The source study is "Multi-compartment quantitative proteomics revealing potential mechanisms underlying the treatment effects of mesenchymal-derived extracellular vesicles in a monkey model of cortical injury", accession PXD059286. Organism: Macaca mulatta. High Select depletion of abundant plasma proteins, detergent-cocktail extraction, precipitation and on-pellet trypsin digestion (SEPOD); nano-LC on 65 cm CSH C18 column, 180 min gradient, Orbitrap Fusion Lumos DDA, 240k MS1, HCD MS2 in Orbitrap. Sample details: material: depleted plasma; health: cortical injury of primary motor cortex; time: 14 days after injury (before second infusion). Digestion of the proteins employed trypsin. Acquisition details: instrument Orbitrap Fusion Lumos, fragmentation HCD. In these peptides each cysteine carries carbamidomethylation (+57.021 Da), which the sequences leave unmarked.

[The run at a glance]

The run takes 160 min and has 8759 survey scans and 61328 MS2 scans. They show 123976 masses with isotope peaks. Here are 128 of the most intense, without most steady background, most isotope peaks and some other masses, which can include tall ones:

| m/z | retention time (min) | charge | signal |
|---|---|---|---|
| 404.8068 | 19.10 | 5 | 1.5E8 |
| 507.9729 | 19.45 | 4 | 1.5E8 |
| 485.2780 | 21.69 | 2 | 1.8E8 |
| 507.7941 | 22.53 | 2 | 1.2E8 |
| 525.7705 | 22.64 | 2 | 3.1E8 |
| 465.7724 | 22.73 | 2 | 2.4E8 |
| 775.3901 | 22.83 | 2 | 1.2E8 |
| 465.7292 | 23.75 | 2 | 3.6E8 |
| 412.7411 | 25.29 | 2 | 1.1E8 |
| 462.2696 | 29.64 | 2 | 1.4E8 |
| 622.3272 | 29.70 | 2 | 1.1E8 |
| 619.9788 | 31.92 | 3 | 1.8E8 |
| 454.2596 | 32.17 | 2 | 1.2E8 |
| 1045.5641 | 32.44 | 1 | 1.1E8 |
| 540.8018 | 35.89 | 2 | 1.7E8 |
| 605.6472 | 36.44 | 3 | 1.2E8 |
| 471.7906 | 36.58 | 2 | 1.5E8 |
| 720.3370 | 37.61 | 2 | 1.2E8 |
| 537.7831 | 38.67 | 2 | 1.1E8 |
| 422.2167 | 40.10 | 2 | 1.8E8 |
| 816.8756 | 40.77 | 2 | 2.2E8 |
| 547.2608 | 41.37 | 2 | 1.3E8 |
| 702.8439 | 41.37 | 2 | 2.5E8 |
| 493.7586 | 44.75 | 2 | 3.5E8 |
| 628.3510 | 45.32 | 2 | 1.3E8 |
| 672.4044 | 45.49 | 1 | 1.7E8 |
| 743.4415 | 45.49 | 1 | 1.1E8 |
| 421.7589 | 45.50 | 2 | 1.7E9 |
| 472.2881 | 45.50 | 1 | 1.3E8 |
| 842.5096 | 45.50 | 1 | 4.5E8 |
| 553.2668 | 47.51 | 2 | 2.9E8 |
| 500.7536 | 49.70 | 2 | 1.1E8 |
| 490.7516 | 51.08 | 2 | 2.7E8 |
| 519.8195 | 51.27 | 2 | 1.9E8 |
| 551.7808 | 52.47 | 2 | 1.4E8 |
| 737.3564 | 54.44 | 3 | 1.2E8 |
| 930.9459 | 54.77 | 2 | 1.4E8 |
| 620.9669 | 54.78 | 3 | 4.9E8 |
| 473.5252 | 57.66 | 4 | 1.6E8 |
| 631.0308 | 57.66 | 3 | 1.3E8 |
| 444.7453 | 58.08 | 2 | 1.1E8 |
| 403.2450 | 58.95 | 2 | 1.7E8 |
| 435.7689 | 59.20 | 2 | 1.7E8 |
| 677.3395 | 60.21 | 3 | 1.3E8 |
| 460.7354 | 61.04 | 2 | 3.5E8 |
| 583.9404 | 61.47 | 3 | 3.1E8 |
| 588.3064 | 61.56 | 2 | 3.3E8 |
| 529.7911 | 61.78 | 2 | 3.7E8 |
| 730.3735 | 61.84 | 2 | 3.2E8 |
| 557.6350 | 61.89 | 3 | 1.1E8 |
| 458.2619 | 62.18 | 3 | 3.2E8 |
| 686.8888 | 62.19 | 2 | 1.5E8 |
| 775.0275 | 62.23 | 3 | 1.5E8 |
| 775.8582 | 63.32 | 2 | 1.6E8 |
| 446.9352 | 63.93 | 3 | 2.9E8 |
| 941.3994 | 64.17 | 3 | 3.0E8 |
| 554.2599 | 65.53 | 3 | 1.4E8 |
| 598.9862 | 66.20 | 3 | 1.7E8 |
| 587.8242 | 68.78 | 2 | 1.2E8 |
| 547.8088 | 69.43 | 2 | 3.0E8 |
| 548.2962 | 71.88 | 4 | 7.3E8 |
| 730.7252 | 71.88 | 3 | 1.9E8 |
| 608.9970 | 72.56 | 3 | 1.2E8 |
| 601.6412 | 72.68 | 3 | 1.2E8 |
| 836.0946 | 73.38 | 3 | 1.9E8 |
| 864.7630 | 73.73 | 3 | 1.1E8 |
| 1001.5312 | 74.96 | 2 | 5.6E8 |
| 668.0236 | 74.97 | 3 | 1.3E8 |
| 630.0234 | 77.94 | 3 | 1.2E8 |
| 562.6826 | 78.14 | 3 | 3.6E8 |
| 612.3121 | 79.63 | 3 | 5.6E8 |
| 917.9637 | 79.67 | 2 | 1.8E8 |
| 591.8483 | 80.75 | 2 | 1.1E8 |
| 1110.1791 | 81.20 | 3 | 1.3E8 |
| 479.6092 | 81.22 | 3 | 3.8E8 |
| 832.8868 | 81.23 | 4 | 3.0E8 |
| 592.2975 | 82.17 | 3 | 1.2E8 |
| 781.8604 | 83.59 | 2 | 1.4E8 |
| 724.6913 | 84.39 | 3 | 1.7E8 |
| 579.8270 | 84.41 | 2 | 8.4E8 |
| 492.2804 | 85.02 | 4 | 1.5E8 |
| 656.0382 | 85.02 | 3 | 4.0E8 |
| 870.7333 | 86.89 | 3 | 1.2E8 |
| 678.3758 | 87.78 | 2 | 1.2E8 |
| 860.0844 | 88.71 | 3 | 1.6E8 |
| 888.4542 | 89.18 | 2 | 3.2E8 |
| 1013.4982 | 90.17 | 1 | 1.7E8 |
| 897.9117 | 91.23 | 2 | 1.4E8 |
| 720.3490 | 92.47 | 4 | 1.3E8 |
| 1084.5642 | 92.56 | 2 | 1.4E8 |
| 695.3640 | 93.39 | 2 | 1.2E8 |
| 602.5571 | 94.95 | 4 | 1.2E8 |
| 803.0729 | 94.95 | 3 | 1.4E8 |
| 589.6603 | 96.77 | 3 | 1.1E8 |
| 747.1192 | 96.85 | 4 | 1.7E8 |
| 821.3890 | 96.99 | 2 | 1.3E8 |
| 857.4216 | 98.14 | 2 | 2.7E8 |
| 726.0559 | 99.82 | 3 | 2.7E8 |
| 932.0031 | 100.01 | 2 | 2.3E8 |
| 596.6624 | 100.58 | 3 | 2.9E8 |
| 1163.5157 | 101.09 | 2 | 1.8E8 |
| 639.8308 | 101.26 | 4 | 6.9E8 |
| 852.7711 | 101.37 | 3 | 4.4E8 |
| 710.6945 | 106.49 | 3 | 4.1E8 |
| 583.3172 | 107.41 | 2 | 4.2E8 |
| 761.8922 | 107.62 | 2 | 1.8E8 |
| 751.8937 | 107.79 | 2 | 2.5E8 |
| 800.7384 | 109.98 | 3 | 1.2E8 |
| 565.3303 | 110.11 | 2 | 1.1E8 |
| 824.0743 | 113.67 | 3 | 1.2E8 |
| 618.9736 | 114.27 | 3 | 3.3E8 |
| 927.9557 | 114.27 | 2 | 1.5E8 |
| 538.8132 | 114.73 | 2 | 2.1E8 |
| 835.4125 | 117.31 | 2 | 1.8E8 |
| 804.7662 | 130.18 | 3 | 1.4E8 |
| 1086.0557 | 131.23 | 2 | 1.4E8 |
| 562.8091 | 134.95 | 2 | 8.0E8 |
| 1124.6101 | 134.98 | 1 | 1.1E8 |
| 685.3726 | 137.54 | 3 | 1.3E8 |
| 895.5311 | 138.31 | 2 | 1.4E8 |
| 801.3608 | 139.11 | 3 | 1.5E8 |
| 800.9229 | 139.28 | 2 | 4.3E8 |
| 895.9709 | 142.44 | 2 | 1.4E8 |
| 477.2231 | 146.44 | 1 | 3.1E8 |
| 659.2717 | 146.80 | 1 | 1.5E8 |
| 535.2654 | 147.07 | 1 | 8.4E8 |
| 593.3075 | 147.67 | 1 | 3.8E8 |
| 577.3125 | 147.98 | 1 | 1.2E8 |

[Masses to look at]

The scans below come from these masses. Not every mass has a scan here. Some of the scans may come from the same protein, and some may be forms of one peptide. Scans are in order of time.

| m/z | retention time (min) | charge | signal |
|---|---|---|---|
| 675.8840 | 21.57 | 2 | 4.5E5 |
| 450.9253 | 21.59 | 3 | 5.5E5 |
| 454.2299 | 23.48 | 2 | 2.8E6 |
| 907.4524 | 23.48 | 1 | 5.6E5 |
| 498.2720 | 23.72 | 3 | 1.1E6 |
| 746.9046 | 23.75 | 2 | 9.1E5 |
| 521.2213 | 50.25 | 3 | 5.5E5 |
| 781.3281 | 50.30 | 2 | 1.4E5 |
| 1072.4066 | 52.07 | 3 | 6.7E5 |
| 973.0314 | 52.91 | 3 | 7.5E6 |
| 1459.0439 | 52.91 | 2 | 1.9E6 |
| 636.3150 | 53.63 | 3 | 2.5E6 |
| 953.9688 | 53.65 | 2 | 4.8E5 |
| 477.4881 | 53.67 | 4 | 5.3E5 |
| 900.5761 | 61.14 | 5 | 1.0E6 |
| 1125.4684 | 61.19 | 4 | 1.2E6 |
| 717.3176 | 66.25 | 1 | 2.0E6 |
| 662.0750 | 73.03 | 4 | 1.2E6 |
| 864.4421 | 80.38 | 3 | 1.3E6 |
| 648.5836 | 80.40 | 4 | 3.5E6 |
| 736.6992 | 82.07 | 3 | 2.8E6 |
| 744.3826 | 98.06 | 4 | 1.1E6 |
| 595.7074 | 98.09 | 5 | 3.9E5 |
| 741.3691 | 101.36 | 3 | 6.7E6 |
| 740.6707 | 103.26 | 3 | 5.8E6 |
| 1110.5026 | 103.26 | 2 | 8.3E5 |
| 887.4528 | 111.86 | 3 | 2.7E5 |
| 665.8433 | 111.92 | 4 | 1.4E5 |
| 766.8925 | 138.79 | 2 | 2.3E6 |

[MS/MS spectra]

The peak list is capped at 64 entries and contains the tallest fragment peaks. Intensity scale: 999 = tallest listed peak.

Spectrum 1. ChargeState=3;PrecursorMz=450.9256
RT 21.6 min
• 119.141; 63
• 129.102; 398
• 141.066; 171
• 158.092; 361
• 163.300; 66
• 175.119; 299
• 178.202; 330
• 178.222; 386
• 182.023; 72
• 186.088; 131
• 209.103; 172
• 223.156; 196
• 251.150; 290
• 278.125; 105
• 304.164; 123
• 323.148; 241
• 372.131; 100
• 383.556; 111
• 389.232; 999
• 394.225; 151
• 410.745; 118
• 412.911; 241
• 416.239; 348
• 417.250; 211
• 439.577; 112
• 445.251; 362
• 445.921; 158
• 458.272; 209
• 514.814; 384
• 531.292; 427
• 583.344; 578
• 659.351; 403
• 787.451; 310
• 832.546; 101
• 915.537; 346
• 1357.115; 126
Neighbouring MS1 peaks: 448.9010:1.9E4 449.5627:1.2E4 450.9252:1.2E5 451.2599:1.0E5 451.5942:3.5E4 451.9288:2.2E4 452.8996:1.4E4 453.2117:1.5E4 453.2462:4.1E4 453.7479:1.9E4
Fragment ions: 175.119 -> y1 +R, 304.164 -> y2 +E, 417.250 -> y3 +L, 531.292 -> y4 +N, 659.351 -> y5 +Q, 787.451 -> y6 +K, 394.225 -> y6++, 915.537 -> y7 +K, 458.272 -> y7++, 514.814 -> y8++ +L, 583.344 -> y9++ +H, 389.232 -> y9+++, 412.911 -> y10+++ +A, 186.088 -> b2 +NA, 323.148 -> b3 +H, 410.745 -> b7++, 158.092 -> a2, 445.251 -> precursor-NH3+++, 209.103 -> AH internal, 223.156 -> HL-CO internal, 251.150 -> HL internal
Shortlist:
#1 NAHLKKQNLER [99%]
From: Complement component C9 (C9, F7GRY2)

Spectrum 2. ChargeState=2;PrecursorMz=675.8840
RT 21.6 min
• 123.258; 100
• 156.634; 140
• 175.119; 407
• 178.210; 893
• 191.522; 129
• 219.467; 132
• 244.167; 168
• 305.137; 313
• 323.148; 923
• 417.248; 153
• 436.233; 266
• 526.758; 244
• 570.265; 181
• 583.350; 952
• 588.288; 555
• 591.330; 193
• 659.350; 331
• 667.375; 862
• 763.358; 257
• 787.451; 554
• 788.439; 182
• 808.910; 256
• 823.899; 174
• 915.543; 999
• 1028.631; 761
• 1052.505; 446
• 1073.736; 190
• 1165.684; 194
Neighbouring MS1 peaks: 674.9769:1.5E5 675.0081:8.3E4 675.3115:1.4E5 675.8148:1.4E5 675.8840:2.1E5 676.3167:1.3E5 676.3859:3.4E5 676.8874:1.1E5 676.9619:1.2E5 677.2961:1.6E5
The same neutral mass as scan 1, in a different charge state and at about the same time. Recurring here: scan 1's b3, y1, y3, y5, y6, y7 and y9++.
Fragment ions: 175.119 -> y1 +R, 417.248 -> y3 +LE, 659.350 -> y5 +QN, 787.451 -> y6 +K, 915.543 -> y7 +K, 1028.631 -> y8 +L, 1165.684 -> y9 +H, 583.350 -> y9++, 323.148 -> b3 +NAH, 436.233 -> b4 +L, 305.137 -> b3-H2O, 667.375 -> precursor-NH3++
Shortlist:
#1 NAHLKKQNLER [99%]
From: Complement component C9 (C9, F7GRY2)

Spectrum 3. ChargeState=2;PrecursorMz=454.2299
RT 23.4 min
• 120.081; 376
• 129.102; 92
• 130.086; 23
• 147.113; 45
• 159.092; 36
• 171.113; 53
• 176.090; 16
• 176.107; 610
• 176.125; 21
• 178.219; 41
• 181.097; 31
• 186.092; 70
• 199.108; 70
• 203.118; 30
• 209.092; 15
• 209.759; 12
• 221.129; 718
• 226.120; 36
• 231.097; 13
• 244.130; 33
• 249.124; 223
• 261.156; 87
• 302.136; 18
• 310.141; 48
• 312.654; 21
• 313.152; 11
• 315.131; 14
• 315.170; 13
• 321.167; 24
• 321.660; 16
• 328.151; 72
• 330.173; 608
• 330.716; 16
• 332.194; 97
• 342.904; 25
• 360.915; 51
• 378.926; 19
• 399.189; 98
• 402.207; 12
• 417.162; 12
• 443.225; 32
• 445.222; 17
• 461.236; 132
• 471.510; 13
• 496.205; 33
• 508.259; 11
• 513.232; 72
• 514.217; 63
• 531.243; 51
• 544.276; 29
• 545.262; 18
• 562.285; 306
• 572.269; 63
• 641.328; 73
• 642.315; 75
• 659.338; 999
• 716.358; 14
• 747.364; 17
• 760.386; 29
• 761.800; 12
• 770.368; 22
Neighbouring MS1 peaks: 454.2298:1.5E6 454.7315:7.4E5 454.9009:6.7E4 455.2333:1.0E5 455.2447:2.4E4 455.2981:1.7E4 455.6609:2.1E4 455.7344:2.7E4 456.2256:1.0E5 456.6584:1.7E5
Fragment ions: 147.113 -> y1 +K, 261.156 -> y2 +N, 332.194 -> y3 +A, 461.236 -> y4 +E, 562.285 -> y5 +T, 659.338 -> y6 +P, 330.173 -> y6++, 760.386 -> y7 +T, 249.124 -> b2 +FT, 129.102 -> y1-H2O, 130.086 -> y1-NH3, 244.130 -> y2-NH3, 315.170 -> y3-NH3, 443.225 -> y4-H2O, 544.276 -> y5-H2O, 545.262 -> y5-NH3, 641.328 -> y6-H2O, 642.315 -> y6-NH3, 321.167 -> y6-H2O++, 321.660 -> y6-NH3++, 221.129 -> a2, 445.222 -> precursor-H2O++, 171.113 -> TP-CO internal, 181.097 -> TP-H2O internal, 199.108 -> TP internal, 231.097 -> TE internal, 302.136 -> TEA internal, 310.141 -> PTE-H2O internal, 315.131 -> EAN internal, 328.151 -> PTE internal, 399.189 -> PTEA internal, 513.232 -> PTEAN internal, 120.081 -> Imm-F
Shortlist:
#1 FTPTEANK [99%]
From: Complement component C9 (C9, F7GRY2)

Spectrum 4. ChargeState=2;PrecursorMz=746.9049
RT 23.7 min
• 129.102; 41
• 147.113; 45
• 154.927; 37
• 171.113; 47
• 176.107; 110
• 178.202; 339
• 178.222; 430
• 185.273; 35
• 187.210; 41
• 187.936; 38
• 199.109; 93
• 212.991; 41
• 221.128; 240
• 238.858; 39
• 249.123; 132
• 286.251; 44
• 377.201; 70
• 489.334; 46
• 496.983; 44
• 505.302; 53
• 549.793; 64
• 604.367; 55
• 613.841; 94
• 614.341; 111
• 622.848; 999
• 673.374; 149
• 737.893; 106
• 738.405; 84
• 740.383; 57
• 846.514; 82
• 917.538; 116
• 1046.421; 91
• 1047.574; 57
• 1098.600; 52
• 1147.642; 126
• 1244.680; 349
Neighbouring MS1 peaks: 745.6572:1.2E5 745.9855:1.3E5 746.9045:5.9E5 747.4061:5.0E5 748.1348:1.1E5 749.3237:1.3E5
Compared with scan 3, this peptide measures about 585.35 Da heavier. The peaks in common include scan 3's b2 and y1. Shifted by that mass, divided by the ion's charge: that scan's y2 to 846.514 (y7 here), y3 to 917.538 (y8 here), y5 to 1147.642 (y10 here), y6 to 1244.680 (y11 here), y6++ to 622.848 (y11++ here).
Fragment ions: 147.113 -> y1 +K, 377.201 -> y3 +TE, 505.302 -> y4 +K, 604.367 -> y5 +V, 846.514 -> y7 +NK, 917.538 -> y8 +A, 1147.642 -> y10 +TE, 1244.680 -> y11 +P, 622.848 -> y11++, 673.374 -> y12++ +T, 249.123 -> b2 +FT, 129.102 -> y1-H2O, 613.841 -> y11-H2O++, 614.341 -> y11-NH3++, 1098.600 -> b10-H2O, 549.793 -> b10-H2O++, 221.128 -> a2, 737.893 -> precursor-H2O++, 738.405 -> precursor-NH3++, 171.113 -> TP-CO internal, 199.109 -> TP internal
Shortlist:
#1 FTPTEANKVKTEK [99%]
From: Complement component C9 (C9, F7GRY2)

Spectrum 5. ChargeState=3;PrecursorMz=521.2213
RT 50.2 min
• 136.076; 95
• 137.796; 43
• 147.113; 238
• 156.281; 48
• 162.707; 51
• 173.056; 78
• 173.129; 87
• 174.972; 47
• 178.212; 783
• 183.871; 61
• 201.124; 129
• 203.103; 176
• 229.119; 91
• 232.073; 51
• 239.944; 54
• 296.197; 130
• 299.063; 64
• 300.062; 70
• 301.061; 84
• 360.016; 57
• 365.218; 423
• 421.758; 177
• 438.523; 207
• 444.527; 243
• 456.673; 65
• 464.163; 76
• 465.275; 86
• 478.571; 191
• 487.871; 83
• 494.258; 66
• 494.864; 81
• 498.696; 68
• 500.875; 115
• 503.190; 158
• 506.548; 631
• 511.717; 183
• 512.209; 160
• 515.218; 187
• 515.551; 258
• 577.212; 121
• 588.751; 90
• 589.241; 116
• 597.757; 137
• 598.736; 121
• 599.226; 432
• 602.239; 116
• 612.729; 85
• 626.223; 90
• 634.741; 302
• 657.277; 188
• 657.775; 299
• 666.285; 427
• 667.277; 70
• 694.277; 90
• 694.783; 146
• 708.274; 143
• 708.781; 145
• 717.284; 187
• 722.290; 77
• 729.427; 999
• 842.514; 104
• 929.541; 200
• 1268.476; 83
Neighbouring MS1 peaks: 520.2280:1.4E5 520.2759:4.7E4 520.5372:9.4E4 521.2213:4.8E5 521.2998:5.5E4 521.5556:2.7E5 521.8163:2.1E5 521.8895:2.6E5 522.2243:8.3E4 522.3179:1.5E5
Fragment ions: 147.113 -> y1 +K, 365.218 -> y3 +AF, 494.258 -> y4 +E, 597.757 -> y9++, 666.285 -> y10++ +H, 444.527 -> y10+++, 599.226 -> b9++, 1268.476 -> b10 +A, 634.741 -> b10++, 708.274 -> b11++ +F, 588.751 -> y9-H2O++, 589.241 -> y9-NH3++, 657.277 -> y10-H2O++, 657.775 -> y10-NH3++, 722.290 -> y11-NH3++, 626.223 -> b10-NH3++, 203.103 -> a2, 515.218 -> precursor-H2O+++, 515.551 -> precursor-NH3+++, 136.076 -> Imm-Y, 708.781 -> b11++ iso1
Shortlist:
#1 TEHYEEQIEAFK plus a calcium ion in place of two protons (+37.947 Da), site not determined [90%]
From: Complement component C9 (C9, F7GRY2)

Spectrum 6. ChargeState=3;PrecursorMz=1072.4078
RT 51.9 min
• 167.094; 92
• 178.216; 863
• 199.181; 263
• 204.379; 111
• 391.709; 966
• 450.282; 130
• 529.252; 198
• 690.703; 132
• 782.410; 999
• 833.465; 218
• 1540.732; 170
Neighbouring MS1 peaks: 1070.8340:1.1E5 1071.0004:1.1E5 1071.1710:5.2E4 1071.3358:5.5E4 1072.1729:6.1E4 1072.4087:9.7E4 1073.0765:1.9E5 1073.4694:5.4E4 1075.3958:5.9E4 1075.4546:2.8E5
Fragment ions: 529.252 -> y4, 782.410 -> y6 +PR, 391.709 -> y6++, 199.181 -> a2
Shortlist:
#1 LLCNGDNDCGDFSDEDDCESDPRPPCR [60%]
From: Complement component C9 (C9, F7GRY2), if the peptide is right

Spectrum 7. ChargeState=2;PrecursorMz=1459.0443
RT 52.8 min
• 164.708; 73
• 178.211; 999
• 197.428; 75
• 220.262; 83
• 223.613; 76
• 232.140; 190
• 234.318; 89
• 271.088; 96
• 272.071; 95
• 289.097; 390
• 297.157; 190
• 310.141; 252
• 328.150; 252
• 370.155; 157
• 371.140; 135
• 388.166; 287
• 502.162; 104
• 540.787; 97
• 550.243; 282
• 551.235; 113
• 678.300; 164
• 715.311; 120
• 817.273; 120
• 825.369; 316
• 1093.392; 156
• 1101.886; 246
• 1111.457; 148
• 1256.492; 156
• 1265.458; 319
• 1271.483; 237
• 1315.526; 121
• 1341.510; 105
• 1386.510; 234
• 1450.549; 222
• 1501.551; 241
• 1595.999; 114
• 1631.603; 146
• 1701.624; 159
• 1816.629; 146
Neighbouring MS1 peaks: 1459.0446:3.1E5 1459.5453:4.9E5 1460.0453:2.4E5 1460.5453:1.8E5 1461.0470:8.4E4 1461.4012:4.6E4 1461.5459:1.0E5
Fragment ions: 232.140 -> y2 +GR, 550.243 -> y5 +CGT, 678.300 -> y6 +Q, 825.369 -> y7 +F, 1111.457 -> y10 +GND, 1271.483 -> y11 +C, 1386.510 -> y12 +D, 1501.551 -> y13 +D, 1701.624 -> y15 +AE, 1816.629 -> y16 +D, 1101.886 -> y19++ +PCE, 1265.458 -> y22++ +PTE, 289.097 -> b2 +QC, 388.166 -> b3 +V, 715.311 -> b6 +PTE, 1093.392 -> y19-NH3++, 271.088 -> b2-H2O, 272.071 -> b2-NH3, 370.155 -> b3-H2O, 371.140 -> b3-NH3, 1450.549 -> precursor-NH3++, 310.141 -> PTE-H2O internal, 328.150 -> PTE internal, 502.162 -> PCED internal
Shortlist:
#1 QCVPTEPCEDAEDDCGNDFQCGTGR [99%]
From: Complement component C9 (C9, F7GRY2)

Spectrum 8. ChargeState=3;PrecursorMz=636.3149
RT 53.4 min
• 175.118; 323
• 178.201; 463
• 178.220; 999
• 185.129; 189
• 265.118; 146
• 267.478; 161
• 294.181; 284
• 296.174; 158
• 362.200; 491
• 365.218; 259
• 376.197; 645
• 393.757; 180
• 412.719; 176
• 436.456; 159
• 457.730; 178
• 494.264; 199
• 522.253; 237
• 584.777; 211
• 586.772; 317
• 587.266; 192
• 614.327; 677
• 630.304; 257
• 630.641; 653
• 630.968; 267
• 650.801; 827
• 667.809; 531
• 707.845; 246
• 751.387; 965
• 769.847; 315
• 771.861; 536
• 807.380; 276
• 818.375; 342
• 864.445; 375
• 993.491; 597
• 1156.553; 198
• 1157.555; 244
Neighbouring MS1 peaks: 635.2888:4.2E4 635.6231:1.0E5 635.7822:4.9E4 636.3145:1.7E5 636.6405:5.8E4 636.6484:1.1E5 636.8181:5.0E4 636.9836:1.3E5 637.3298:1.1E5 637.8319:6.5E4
Relative to scan 5, this peptide measures about 345.28 Da heavier. The peaks in common include scan 5's y3 and y4. Shifted by that mass, divided by the ion's charge: that scan's b9++ to 771.861 (b12++ here), b10++ to 807.380 (b13++ here).
Fragment ions: 294.181 -> y2 +FK, 365.218 -> y3 +A, 494.264 -> y4 +E, 864.445 -> y7 +EQI, 993.491 -> y8 +E, 1156.553 -> y9 +Y, 614.327 -> b5, 751.387 -> b6 +H, 376.197 -> b6++, 457.730 -> b7++ +Y, 522.253 -> b8++ +E, 586.772 -> b9++ +E, 650.801 -> b10++ +Q, 771.861 -> b12++ +IE, 807.380 -> b13++ +A, 630.641 -> precursor-NH3+++, 1157.555 -> y9 iso1
Shortlist:
#1 NLRTEHYEEQIEAFK [99%]
From: Complement component C9 (C9, F7GRY2)

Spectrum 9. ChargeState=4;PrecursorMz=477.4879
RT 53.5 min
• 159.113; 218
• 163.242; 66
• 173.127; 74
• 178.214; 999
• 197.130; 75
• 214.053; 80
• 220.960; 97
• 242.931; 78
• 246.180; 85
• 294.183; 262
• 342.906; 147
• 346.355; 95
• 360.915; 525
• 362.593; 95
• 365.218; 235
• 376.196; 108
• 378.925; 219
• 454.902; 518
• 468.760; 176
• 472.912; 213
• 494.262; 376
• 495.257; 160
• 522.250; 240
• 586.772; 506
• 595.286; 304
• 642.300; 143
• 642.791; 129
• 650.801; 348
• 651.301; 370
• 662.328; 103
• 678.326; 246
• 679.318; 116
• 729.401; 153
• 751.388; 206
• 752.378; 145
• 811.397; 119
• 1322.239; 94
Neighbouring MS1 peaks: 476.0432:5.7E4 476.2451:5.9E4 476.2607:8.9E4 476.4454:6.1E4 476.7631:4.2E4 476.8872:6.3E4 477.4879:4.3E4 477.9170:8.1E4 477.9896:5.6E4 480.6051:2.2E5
The same neutral mass as scan 8, at another charge and at about the same time. Shared peaks include that scan's b6, b6++, b8++, b9++, b10++, y2, y3 and y4.
Fragment ions: 294.183 -> y2 +FK, 365.218 -> y3 +A, 494.262 -> y4 +E, 751.388 -> b6, 376.196 -> b6++, 522.250 -> b8++ +YE, 586.772 -> b9++ +E, 650.801 -> b10++ +Q, 651.301 -> b10++ iso1
Shortlist:
#1 NLRTEHYEEQIEAFK [99%]
From: Complement component C9 (C9, F7GRY2)

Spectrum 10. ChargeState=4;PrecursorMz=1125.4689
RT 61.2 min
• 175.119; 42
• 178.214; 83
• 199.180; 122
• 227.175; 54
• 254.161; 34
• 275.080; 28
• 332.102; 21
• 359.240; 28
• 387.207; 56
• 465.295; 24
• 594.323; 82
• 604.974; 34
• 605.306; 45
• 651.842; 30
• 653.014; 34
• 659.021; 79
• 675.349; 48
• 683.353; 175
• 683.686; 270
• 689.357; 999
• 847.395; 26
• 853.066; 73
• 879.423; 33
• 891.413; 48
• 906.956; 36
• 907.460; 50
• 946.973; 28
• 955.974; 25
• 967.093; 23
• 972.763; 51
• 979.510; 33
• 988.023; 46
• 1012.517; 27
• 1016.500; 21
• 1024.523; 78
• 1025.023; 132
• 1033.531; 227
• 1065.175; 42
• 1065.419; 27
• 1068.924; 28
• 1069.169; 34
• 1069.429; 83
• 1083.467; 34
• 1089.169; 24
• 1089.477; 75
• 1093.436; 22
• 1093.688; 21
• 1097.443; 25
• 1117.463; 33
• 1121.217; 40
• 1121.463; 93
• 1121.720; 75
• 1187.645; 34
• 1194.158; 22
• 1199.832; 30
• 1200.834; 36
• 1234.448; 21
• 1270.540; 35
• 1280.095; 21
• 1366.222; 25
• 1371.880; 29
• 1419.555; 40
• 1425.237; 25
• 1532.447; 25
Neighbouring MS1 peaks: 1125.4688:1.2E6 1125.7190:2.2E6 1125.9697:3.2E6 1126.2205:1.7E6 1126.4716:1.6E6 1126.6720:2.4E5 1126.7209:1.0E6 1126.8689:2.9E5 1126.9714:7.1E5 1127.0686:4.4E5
Fragment ions: 175.119 -> y1 +R, 359.240 -> y3 +LA, 1187.645 -> y10, 594.323 -> y10++, 651.842 -> y11++ +D, 906.956 -> y15++, 604.974 -> y15+++, 1033.531 -> y17++ +PR, 689.357 -> y17+++, 853.066 -> y21+++, 891.413 -> y22+++ +D, 972.763 -> y24+++ +ED, 1199.832 -> y30+++, 1068.924 -> y36++++, 227.175 -> b2 +LL, 387.207 -> b3 +C, 1234.448 -> b11, 1024.523 -> y17-H2O++, 1025.023 -> y17-NH3++, 199.180 -> a2, 1121.217 -> precursor-NH3++++, 254.161 -> PR internal, 275.080 -> CN internal, 332.102 -> CNG internal, 605.306 -> y15+++ iso1, 907.460 -> y15++ iso1, 1069.169 -> y36++++ iso1, 1069.429 -> y36++++ iso2, 1121.463 -> precursor-NH3++++ iso1, 1121.720 -> precursor-NH3++++ iso2
Shortlist:
#1 LLCNGDNDCGDFSDEDDCESDPRPPCRDRVVEESELAR [90%]
From: Complement component C9 (C9, F7GRY2)

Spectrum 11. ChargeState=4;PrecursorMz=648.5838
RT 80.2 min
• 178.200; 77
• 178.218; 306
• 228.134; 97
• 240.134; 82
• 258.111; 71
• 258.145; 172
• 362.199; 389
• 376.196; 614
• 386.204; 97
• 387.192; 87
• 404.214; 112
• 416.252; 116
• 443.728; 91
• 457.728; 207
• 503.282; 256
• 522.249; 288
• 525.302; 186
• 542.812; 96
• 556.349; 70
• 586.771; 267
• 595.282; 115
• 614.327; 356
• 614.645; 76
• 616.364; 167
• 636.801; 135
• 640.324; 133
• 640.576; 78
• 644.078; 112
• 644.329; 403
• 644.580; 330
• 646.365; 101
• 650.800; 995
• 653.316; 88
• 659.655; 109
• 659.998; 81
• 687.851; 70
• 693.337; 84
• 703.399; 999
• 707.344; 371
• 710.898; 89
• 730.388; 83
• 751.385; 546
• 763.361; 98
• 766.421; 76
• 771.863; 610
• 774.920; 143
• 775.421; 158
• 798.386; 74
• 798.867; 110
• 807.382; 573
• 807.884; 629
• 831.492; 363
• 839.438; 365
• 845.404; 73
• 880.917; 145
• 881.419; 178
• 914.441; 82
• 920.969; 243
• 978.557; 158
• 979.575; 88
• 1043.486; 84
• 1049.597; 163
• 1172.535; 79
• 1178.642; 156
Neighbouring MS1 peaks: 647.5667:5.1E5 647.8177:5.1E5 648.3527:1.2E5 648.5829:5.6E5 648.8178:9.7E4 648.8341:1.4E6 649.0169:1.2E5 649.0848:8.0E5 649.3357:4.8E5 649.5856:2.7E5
Compared with scan 8, the neutral mass is about 684.38 Da heavier. Shared peaks include scan 8's b6, b6++, b7++, b8++, b9++, b10++, b12++ and b13++. Moved by the same mass: that scan's y2 to 978.557 (y8 here), y3 to 1049.597 (y9 here), y4 to 1178.642 (y10 here).
Fragment ions: 404.214 -> y3 +QEK, 503.282 -> y4 +V, 616.364 -> y5 +I, 703.399 -> y6 +S, 831.492 -> y7 +K, 416.252 -> y7++, 978.557 -> y8 +F, 1049.597 -> y9 +A, 525.302 -> y9++, 1178.642 -> y10 +E, 646.365 -> y11++ +I, 774.920 -> y13++ +EQ, 839.438 -> y14++ +E, 920.969 -> y15++ +Y, 659.998 -> y16+++ +H, 228.134 -> b2 +NL, 614.327 -> b5 +RTE, 751.385 -> b6 +H, 376.196 -> b6++, 914.441 -> b7 +Y, 457.728 -> b7++, 1043.486 -> b8 +E, 522.249 -> b8++, 1172.535 -> b9 +E, 586.771 -> b9++, 650.800 -> b10++ +Q, 707.344 -> b11++ +I, 771.863 -> b12++ +E, 807.382 -> b13++ +A, 880.917 -> b14++ +F, 258.145 -> y2-H2O, 386.204 -> y3-H2O, 387.192 -> y3-NH3, 798.867 -> b13-NH3++, 644.078 -> precursor-H2O++++, 644.329 -> precursor-NH3++++, 644.580 -> precursor-NH3++++ iso1, 775.421 -> y13++ iso1, 807.884 -> b13++ iso1, 881.419 -> b14++ iso1
Shortlist:
#1 NLRTEHYEEQIEAFKSIVQEK [99%]
From: Complement component C9 (C9, F7GRY2)

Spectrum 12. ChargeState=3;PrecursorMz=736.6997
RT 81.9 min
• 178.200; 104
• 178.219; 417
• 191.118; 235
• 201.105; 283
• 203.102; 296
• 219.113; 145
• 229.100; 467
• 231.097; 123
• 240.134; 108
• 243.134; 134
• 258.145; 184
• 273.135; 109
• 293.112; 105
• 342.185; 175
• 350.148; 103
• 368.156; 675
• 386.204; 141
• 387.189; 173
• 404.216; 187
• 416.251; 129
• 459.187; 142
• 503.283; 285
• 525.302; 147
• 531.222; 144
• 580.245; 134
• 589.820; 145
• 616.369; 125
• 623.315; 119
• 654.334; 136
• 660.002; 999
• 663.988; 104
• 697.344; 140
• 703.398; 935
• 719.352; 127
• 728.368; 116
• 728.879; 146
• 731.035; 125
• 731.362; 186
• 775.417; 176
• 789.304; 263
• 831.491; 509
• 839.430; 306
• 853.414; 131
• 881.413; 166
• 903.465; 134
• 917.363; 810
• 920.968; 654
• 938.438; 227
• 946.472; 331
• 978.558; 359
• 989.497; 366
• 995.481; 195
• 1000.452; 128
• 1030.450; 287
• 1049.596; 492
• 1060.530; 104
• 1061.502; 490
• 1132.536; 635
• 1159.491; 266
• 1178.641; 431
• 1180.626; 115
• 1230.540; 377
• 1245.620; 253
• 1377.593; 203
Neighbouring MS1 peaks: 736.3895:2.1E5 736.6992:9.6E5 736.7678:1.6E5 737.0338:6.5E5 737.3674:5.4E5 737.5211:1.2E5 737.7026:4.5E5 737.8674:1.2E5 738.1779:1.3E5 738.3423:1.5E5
Relative to scan 11, the neutral mass is about 383.23 Da lighter. Shared peaks include scan 11's y7++, y8, y9, y9++, y10, y14++, y15++ and y16+++. Shifted by that mass, divided by the ion's charge: scan 11's b5 to 231.097 (b2 here), b6 to 368.156 (b3 here), b7 to 531.222 (b4 here), b9 to 789.304 (b6 here), b10++ to 459.187 (b7++ here).
Fragment ions: 404.216 -> y3 +QEK, 503.283 -> y4 +V, 616.369 -> y5 +I, 703.398 -> y6 +S, 831.491 -> y7 +K, 416.251 -> y7++, 978.558 -> y8 +F, 1049.596 -> y9 +A, 525.302 -> y9++, 1178.641 -> y10 +E, 589.820 -> y10++, 839.430 -> y14++, 920.968 -> y15++ +Y, 989.497 -> y16++ +H, 660.002 -> y16+++, 231.097 -> b2 +TE, 368.156 -> b3 +H, 531.222 -> b4 +Y, 789.304 -> b6 +EE, 917.363 -> b7 +Q, 459.187 -> b7++, 1030.450 -> b8 +I, 1159.491 -> b9 +E, 580.245 -> b9++, 1230.540 -> b10 +A, 1377.593 -> b11 +F, 853.414 -> b14++ +KSI, 258.145 -> y2-H2O, 386.204 -> y3-H2O, 387.189 -> y3-NH3, 350.148 -> b3-H2O, 203.102 -> a2, 731.035 -> precursor-NH3+++, 191.118 -> AF-CO internal, 219.113 -> AF internal, 243.134 -> IE internal, 293.112 -> YE internal
Shortlist:
#1 TEHYEEQIEAFKSIVQEK [99%]
From: Complement component C9 (C9, F7GRY2)

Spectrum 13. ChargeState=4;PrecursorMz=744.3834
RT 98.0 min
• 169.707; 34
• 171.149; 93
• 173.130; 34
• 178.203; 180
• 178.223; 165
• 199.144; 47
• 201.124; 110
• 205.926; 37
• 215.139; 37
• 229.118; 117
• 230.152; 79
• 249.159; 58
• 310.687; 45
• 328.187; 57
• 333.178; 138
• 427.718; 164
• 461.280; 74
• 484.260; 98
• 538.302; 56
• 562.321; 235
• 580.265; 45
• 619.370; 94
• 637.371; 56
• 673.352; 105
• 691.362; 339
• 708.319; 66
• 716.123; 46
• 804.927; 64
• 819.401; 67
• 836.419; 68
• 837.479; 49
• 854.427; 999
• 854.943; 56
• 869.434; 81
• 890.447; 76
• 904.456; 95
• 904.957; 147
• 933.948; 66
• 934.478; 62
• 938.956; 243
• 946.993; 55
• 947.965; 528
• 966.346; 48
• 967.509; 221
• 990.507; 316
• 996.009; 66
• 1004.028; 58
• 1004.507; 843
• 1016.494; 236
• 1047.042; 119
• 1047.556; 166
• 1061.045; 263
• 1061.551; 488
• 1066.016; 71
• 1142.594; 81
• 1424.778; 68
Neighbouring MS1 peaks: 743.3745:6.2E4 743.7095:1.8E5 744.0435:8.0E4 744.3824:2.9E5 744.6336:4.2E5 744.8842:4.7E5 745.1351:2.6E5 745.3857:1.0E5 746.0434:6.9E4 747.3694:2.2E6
Fragment ions: 333.178 -> y3 +GEK, 562.321 -> y5 +TK, 691.362 -> y6 +E, 854.427 -> y7 +Y, 427.718 -> y7++, 967.509 -> y8 +I, 484.260 -> y8++, 819.401 -> b13++, 904.456 -> b15++ +VA, 947.965 -> b16++ +S, 1004.507 -> b17++ +L, 1061.045 -> b18++ +I, 1142.594 -> b19++ +Y, 673.352 -> y6-H2O, 836.419 -> y7-H2O, 938.956 -> b16-H2O++, 173.130 -> SL-CO internal, 201.124 -> SL internal, 215.139 -> TL internal, 230.152 -> TK internal, 904.957 -> b15++ iso1, 1061.551 -> b18++ iso1
Shortlist:
#1 DGNTLTYYRRPWNVASLIYETKGEK [90%]
From: Complement component C9 (C9, F7GRY2)

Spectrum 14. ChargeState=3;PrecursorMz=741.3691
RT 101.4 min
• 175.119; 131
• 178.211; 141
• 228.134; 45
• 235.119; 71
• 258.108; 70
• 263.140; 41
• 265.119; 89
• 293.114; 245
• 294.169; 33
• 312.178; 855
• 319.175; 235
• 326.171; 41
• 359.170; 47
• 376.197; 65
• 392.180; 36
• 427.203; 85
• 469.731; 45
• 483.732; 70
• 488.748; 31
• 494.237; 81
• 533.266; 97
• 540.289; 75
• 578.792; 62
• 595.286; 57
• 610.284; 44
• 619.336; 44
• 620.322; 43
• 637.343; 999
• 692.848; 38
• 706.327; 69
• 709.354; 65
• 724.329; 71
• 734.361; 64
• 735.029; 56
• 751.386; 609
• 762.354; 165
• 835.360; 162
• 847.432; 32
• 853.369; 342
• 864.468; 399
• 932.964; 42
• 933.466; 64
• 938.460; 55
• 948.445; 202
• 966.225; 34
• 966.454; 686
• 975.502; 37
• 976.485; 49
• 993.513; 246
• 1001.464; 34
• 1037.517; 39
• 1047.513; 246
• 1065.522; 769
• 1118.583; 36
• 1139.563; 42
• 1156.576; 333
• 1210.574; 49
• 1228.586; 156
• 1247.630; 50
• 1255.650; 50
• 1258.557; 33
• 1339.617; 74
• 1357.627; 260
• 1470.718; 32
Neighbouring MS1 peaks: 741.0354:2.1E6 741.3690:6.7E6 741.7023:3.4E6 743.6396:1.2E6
Fragment ions: none made
Shortlist: not identified

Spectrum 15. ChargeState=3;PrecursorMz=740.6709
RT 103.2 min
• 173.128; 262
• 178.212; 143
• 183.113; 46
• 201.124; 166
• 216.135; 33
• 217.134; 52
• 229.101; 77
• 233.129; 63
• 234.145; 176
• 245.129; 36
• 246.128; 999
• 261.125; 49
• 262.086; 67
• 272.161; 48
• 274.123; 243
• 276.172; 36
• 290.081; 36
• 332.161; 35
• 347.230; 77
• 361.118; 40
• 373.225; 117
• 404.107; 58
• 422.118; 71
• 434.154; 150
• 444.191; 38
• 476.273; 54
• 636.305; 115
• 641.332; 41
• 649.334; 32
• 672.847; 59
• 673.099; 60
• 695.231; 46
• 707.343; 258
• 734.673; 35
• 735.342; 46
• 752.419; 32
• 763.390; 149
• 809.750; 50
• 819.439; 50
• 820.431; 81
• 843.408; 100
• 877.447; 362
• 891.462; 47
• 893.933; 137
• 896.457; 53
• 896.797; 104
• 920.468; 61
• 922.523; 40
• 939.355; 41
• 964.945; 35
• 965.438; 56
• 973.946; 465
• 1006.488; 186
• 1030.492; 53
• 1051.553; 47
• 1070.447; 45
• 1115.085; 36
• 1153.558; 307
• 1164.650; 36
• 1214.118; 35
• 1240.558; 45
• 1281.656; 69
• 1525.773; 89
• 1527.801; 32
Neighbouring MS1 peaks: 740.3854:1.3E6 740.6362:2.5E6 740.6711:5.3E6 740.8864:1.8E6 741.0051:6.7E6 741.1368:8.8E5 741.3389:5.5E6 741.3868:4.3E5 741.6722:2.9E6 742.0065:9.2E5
Fragment ions: 234.145 -> y2 +SK, 347.230 -> y3 +I, 476.273 -> y4 +E, 636.305 -> y5 +C, 707.343 -> y6 +A, 820.431 -> y7 +I, 877.447 -> y8 +G, 1006.488 -> y9 +E, 1153.558 -> y10 +F, 1281.656 -> y11 +K, 641.332 -> y11++, 1525.773 -> y13 +PF, 763.390 -> y13++, 843.408 -> y14++ +C, 893.933 -> y15++ +T, 973.946 -> y16++ +C, 1030.492 -> y17++ +L, 274.123 -> b2 +CL, 434.154 -> b3 +C, 695.231 -> b5 +TC, 939.355 -> b7 +PF, 216.135 -> y2-H2O, 964.945 -> y16-H2O++, 965.438 -> y16-NH3++, 246.128 -> a2, 734.673 -> precursor-H2O+++, 173.128 -> IS-CO internal, 183.113 -> IS-H2O internal, 201.124 -> IS internal, 217.134 -> PF-CO internal, 245.129 -> PF internal, 262.086 -> CT internal, 276.172 -> FK internal, 290.081 -> CE internal, 361.118 -> ACE internal, 373.225 -> PFK internal, 404.107 -> CTC-H2O internal, 422.118 -> CTC internal, 649.334 -> PFKFE internal
Shortlist:
#1 CLCTCPFKFEGIACEISK [99%]
From: Complement component C9 (C9, F7GRY2)

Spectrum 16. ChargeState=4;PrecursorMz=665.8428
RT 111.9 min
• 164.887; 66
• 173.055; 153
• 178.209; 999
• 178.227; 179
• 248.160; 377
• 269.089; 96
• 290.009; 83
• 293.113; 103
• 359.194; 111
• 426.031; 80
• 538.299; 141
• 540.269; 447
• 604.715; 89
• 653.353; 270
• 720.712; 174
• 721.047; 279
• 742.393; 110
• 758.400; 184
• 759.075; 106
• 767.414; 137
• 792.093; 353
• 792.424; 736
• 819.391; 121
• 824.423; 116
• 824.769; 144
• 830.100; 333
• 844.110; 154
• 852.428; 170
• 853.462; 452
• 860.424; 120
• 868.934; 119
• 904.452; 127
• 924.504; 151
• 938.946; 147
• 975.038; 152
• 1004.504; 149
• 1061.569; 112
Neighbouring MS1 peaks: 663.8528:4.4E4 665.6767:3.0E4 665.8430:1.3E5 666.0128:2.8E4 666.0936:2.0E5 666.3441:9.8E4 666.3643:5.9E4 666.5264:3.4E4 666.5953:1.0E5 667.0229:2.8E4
Against scan 13, the neutral mass is about 314.16 Da lighter. Recurring here: that scan's b13++, b15++ and b17++. Moved by the same mass: scan 13's y5 to 248.160 (y2 here), y7 to 540.269 (y4 here), y8 to 653.353 (y5 here).
Fragment ions: 248.160 -> y2 +TK, 540.269 -> y4 +YE, 653.353 -> y5 +I, 853.462 -> y7 +SL, 924.504 -> y8 +A, 720.712 -> y17+++, 758.400 -> y18+++ +L, 792.093 -> y19+++ +T, 830.100 -> y20+++ +N, 173.055 -> b2 +DG, 819.391 -> b13++, 868.934 -> b14++ +V, 904.452 -> b15++ +A, 1004.504 -> b17++ +SL, 359.194 -> y3-H2O, 269.089 -> b3-H2O, 860.424 -> b14-NH3++, 938.946 -> b16-H2O++, 293.113 -> YE internal, 721.047 -> y17+++ iso1, 792.424 -> y19+++ iso1
Shortlist:
#1 DGNTLTYYRRPWNVASLIYETK [90%]
From: Complement component C9 (C9, F7GRY2)

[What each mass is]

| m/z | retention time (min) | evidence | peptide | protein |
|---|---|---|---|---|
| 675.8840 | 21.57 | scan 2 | NAHLKKQNLER | Complement component C9 (F7GRY2) |
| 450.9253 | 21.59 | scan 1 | NAHLKKQNLER | Complement component C9 (F7GRY2) |
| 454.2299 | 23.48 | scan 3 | FTPTEANK | Complement component C9 (F7GRY2) |
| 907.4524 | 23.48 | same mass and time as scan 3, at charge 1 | FTPTEANK | Complement component C9 (F7GRY2) |
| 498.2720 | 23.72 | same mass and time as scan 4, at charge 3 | FTPTEANKVKTEK | Complement component C9 (F7GRY2) |
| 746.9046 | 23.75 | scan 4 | FTPTEANKVKTEK | Complement component C9 (F7GRY2) |
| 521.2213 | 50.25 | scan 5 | TEHYEEQIEAFK and a calcium ion in place of two protons (+37.947 Da), position not fixed by the fragments | Complement component C9 (F7GRY2) |
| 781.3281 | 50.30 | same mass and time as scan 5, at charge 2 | TEHYEEQIEAFK with a calcium ion in place of two protons (+37.947 Da); the site is not settled | Complement component C9 (F7GRY2) |
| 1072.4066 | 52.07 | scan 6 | LLCNGDNDCGDFSDEDDCESDPRPPCR (uncertain) | Complement component C9 (F7GRY2), if the peptide is right |
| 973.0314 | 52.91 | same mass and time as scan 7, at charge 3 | QCVPTEPCEDAEDDCGNDFQCGTGR | Complement component C9 (F7GRY2) |
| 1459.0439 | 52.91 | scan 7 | QCVPTEPCEDAEDDCGNDFQCGTGR | Complement component C9 (F7GRY2) |
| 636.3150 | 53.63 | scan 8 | NLRTEHYEEQIEAFK | Complement component C9 (F7GRY2) |
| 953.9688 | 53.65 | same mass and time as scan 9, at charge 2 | NLRTEHYEEQIEAFK | Complement component C9 (F7GRY2) |
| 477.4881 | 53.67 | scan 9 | NLRTEHYEEQIEAFK | Complement component C9 (F7GRY2) |
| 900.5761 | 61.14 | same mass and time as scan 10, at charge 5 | LLCNGDNDCGDFSDEDDCESDPRPPCRDRVVEESELAR | Complement component C9 (F7GRY2) |
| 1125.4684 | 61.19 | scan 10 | LLCNGDNDCGDFSDEDDCESDPRPPCRDRVVEESELAR | Complement component C9 (F7GRY2) |
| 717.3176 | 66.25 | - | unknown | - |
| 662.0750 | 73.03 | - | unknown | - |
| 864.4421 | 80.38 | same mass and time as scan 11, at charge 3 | NLRTEHYEEQIEAFKSIVQEK | Complement component C9 (F7GRY2) |
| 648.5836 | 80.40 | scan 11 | NLRTEHYEEQIEAFKSIVQEK | Complement component C9 (F7GRY2) |
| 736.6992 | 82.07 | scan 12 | TEHYEEQIEAFKSIVQEK | Complement component C9 (F7GRY2) |
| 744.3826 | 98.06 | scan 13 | DGNTLTYYRRPWNVASLIYETKGEK | Complement component C9 (F7GRY2) |
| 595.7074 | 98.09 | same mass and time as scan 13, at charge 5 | DGNTLTYYRRPWNVASLIYETKGEK | Complement component C9 (F7GRY2) |
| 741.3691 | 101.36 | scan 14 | unknown | - |
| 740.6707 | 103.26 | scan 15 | CLCTCPFKFEGIACEISK | Complement component C9 (F7GRY2) |
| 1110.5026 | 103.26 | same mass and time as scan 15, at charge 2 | CLCTCPFKFEGIACEISK | Complement component C9 (F7GRY2) |
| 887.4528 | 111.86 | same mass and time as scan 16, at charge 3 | DGNTLTYYRRPWNVASLIYETK | Complement component C9 (F7GRY2) |
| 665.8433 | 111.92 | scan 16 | DGNTLTYYRRPWNVASLIYETK | Complement component C9 (F7GRY2) |
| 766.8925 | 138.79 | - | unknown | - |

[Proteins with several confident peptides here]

- Scans 1, 2, 3, 4, 5, 7, 8, 9, 10, 11, 12, 13, 15 and 16: 12 peptides of Complement component C9 (C9, F7GRY2). These scans cover residues 87-111, 117-154, 186-231, 243-255, 488-498 and 528-545 of its 561 residues. Scan 6 may belong here too.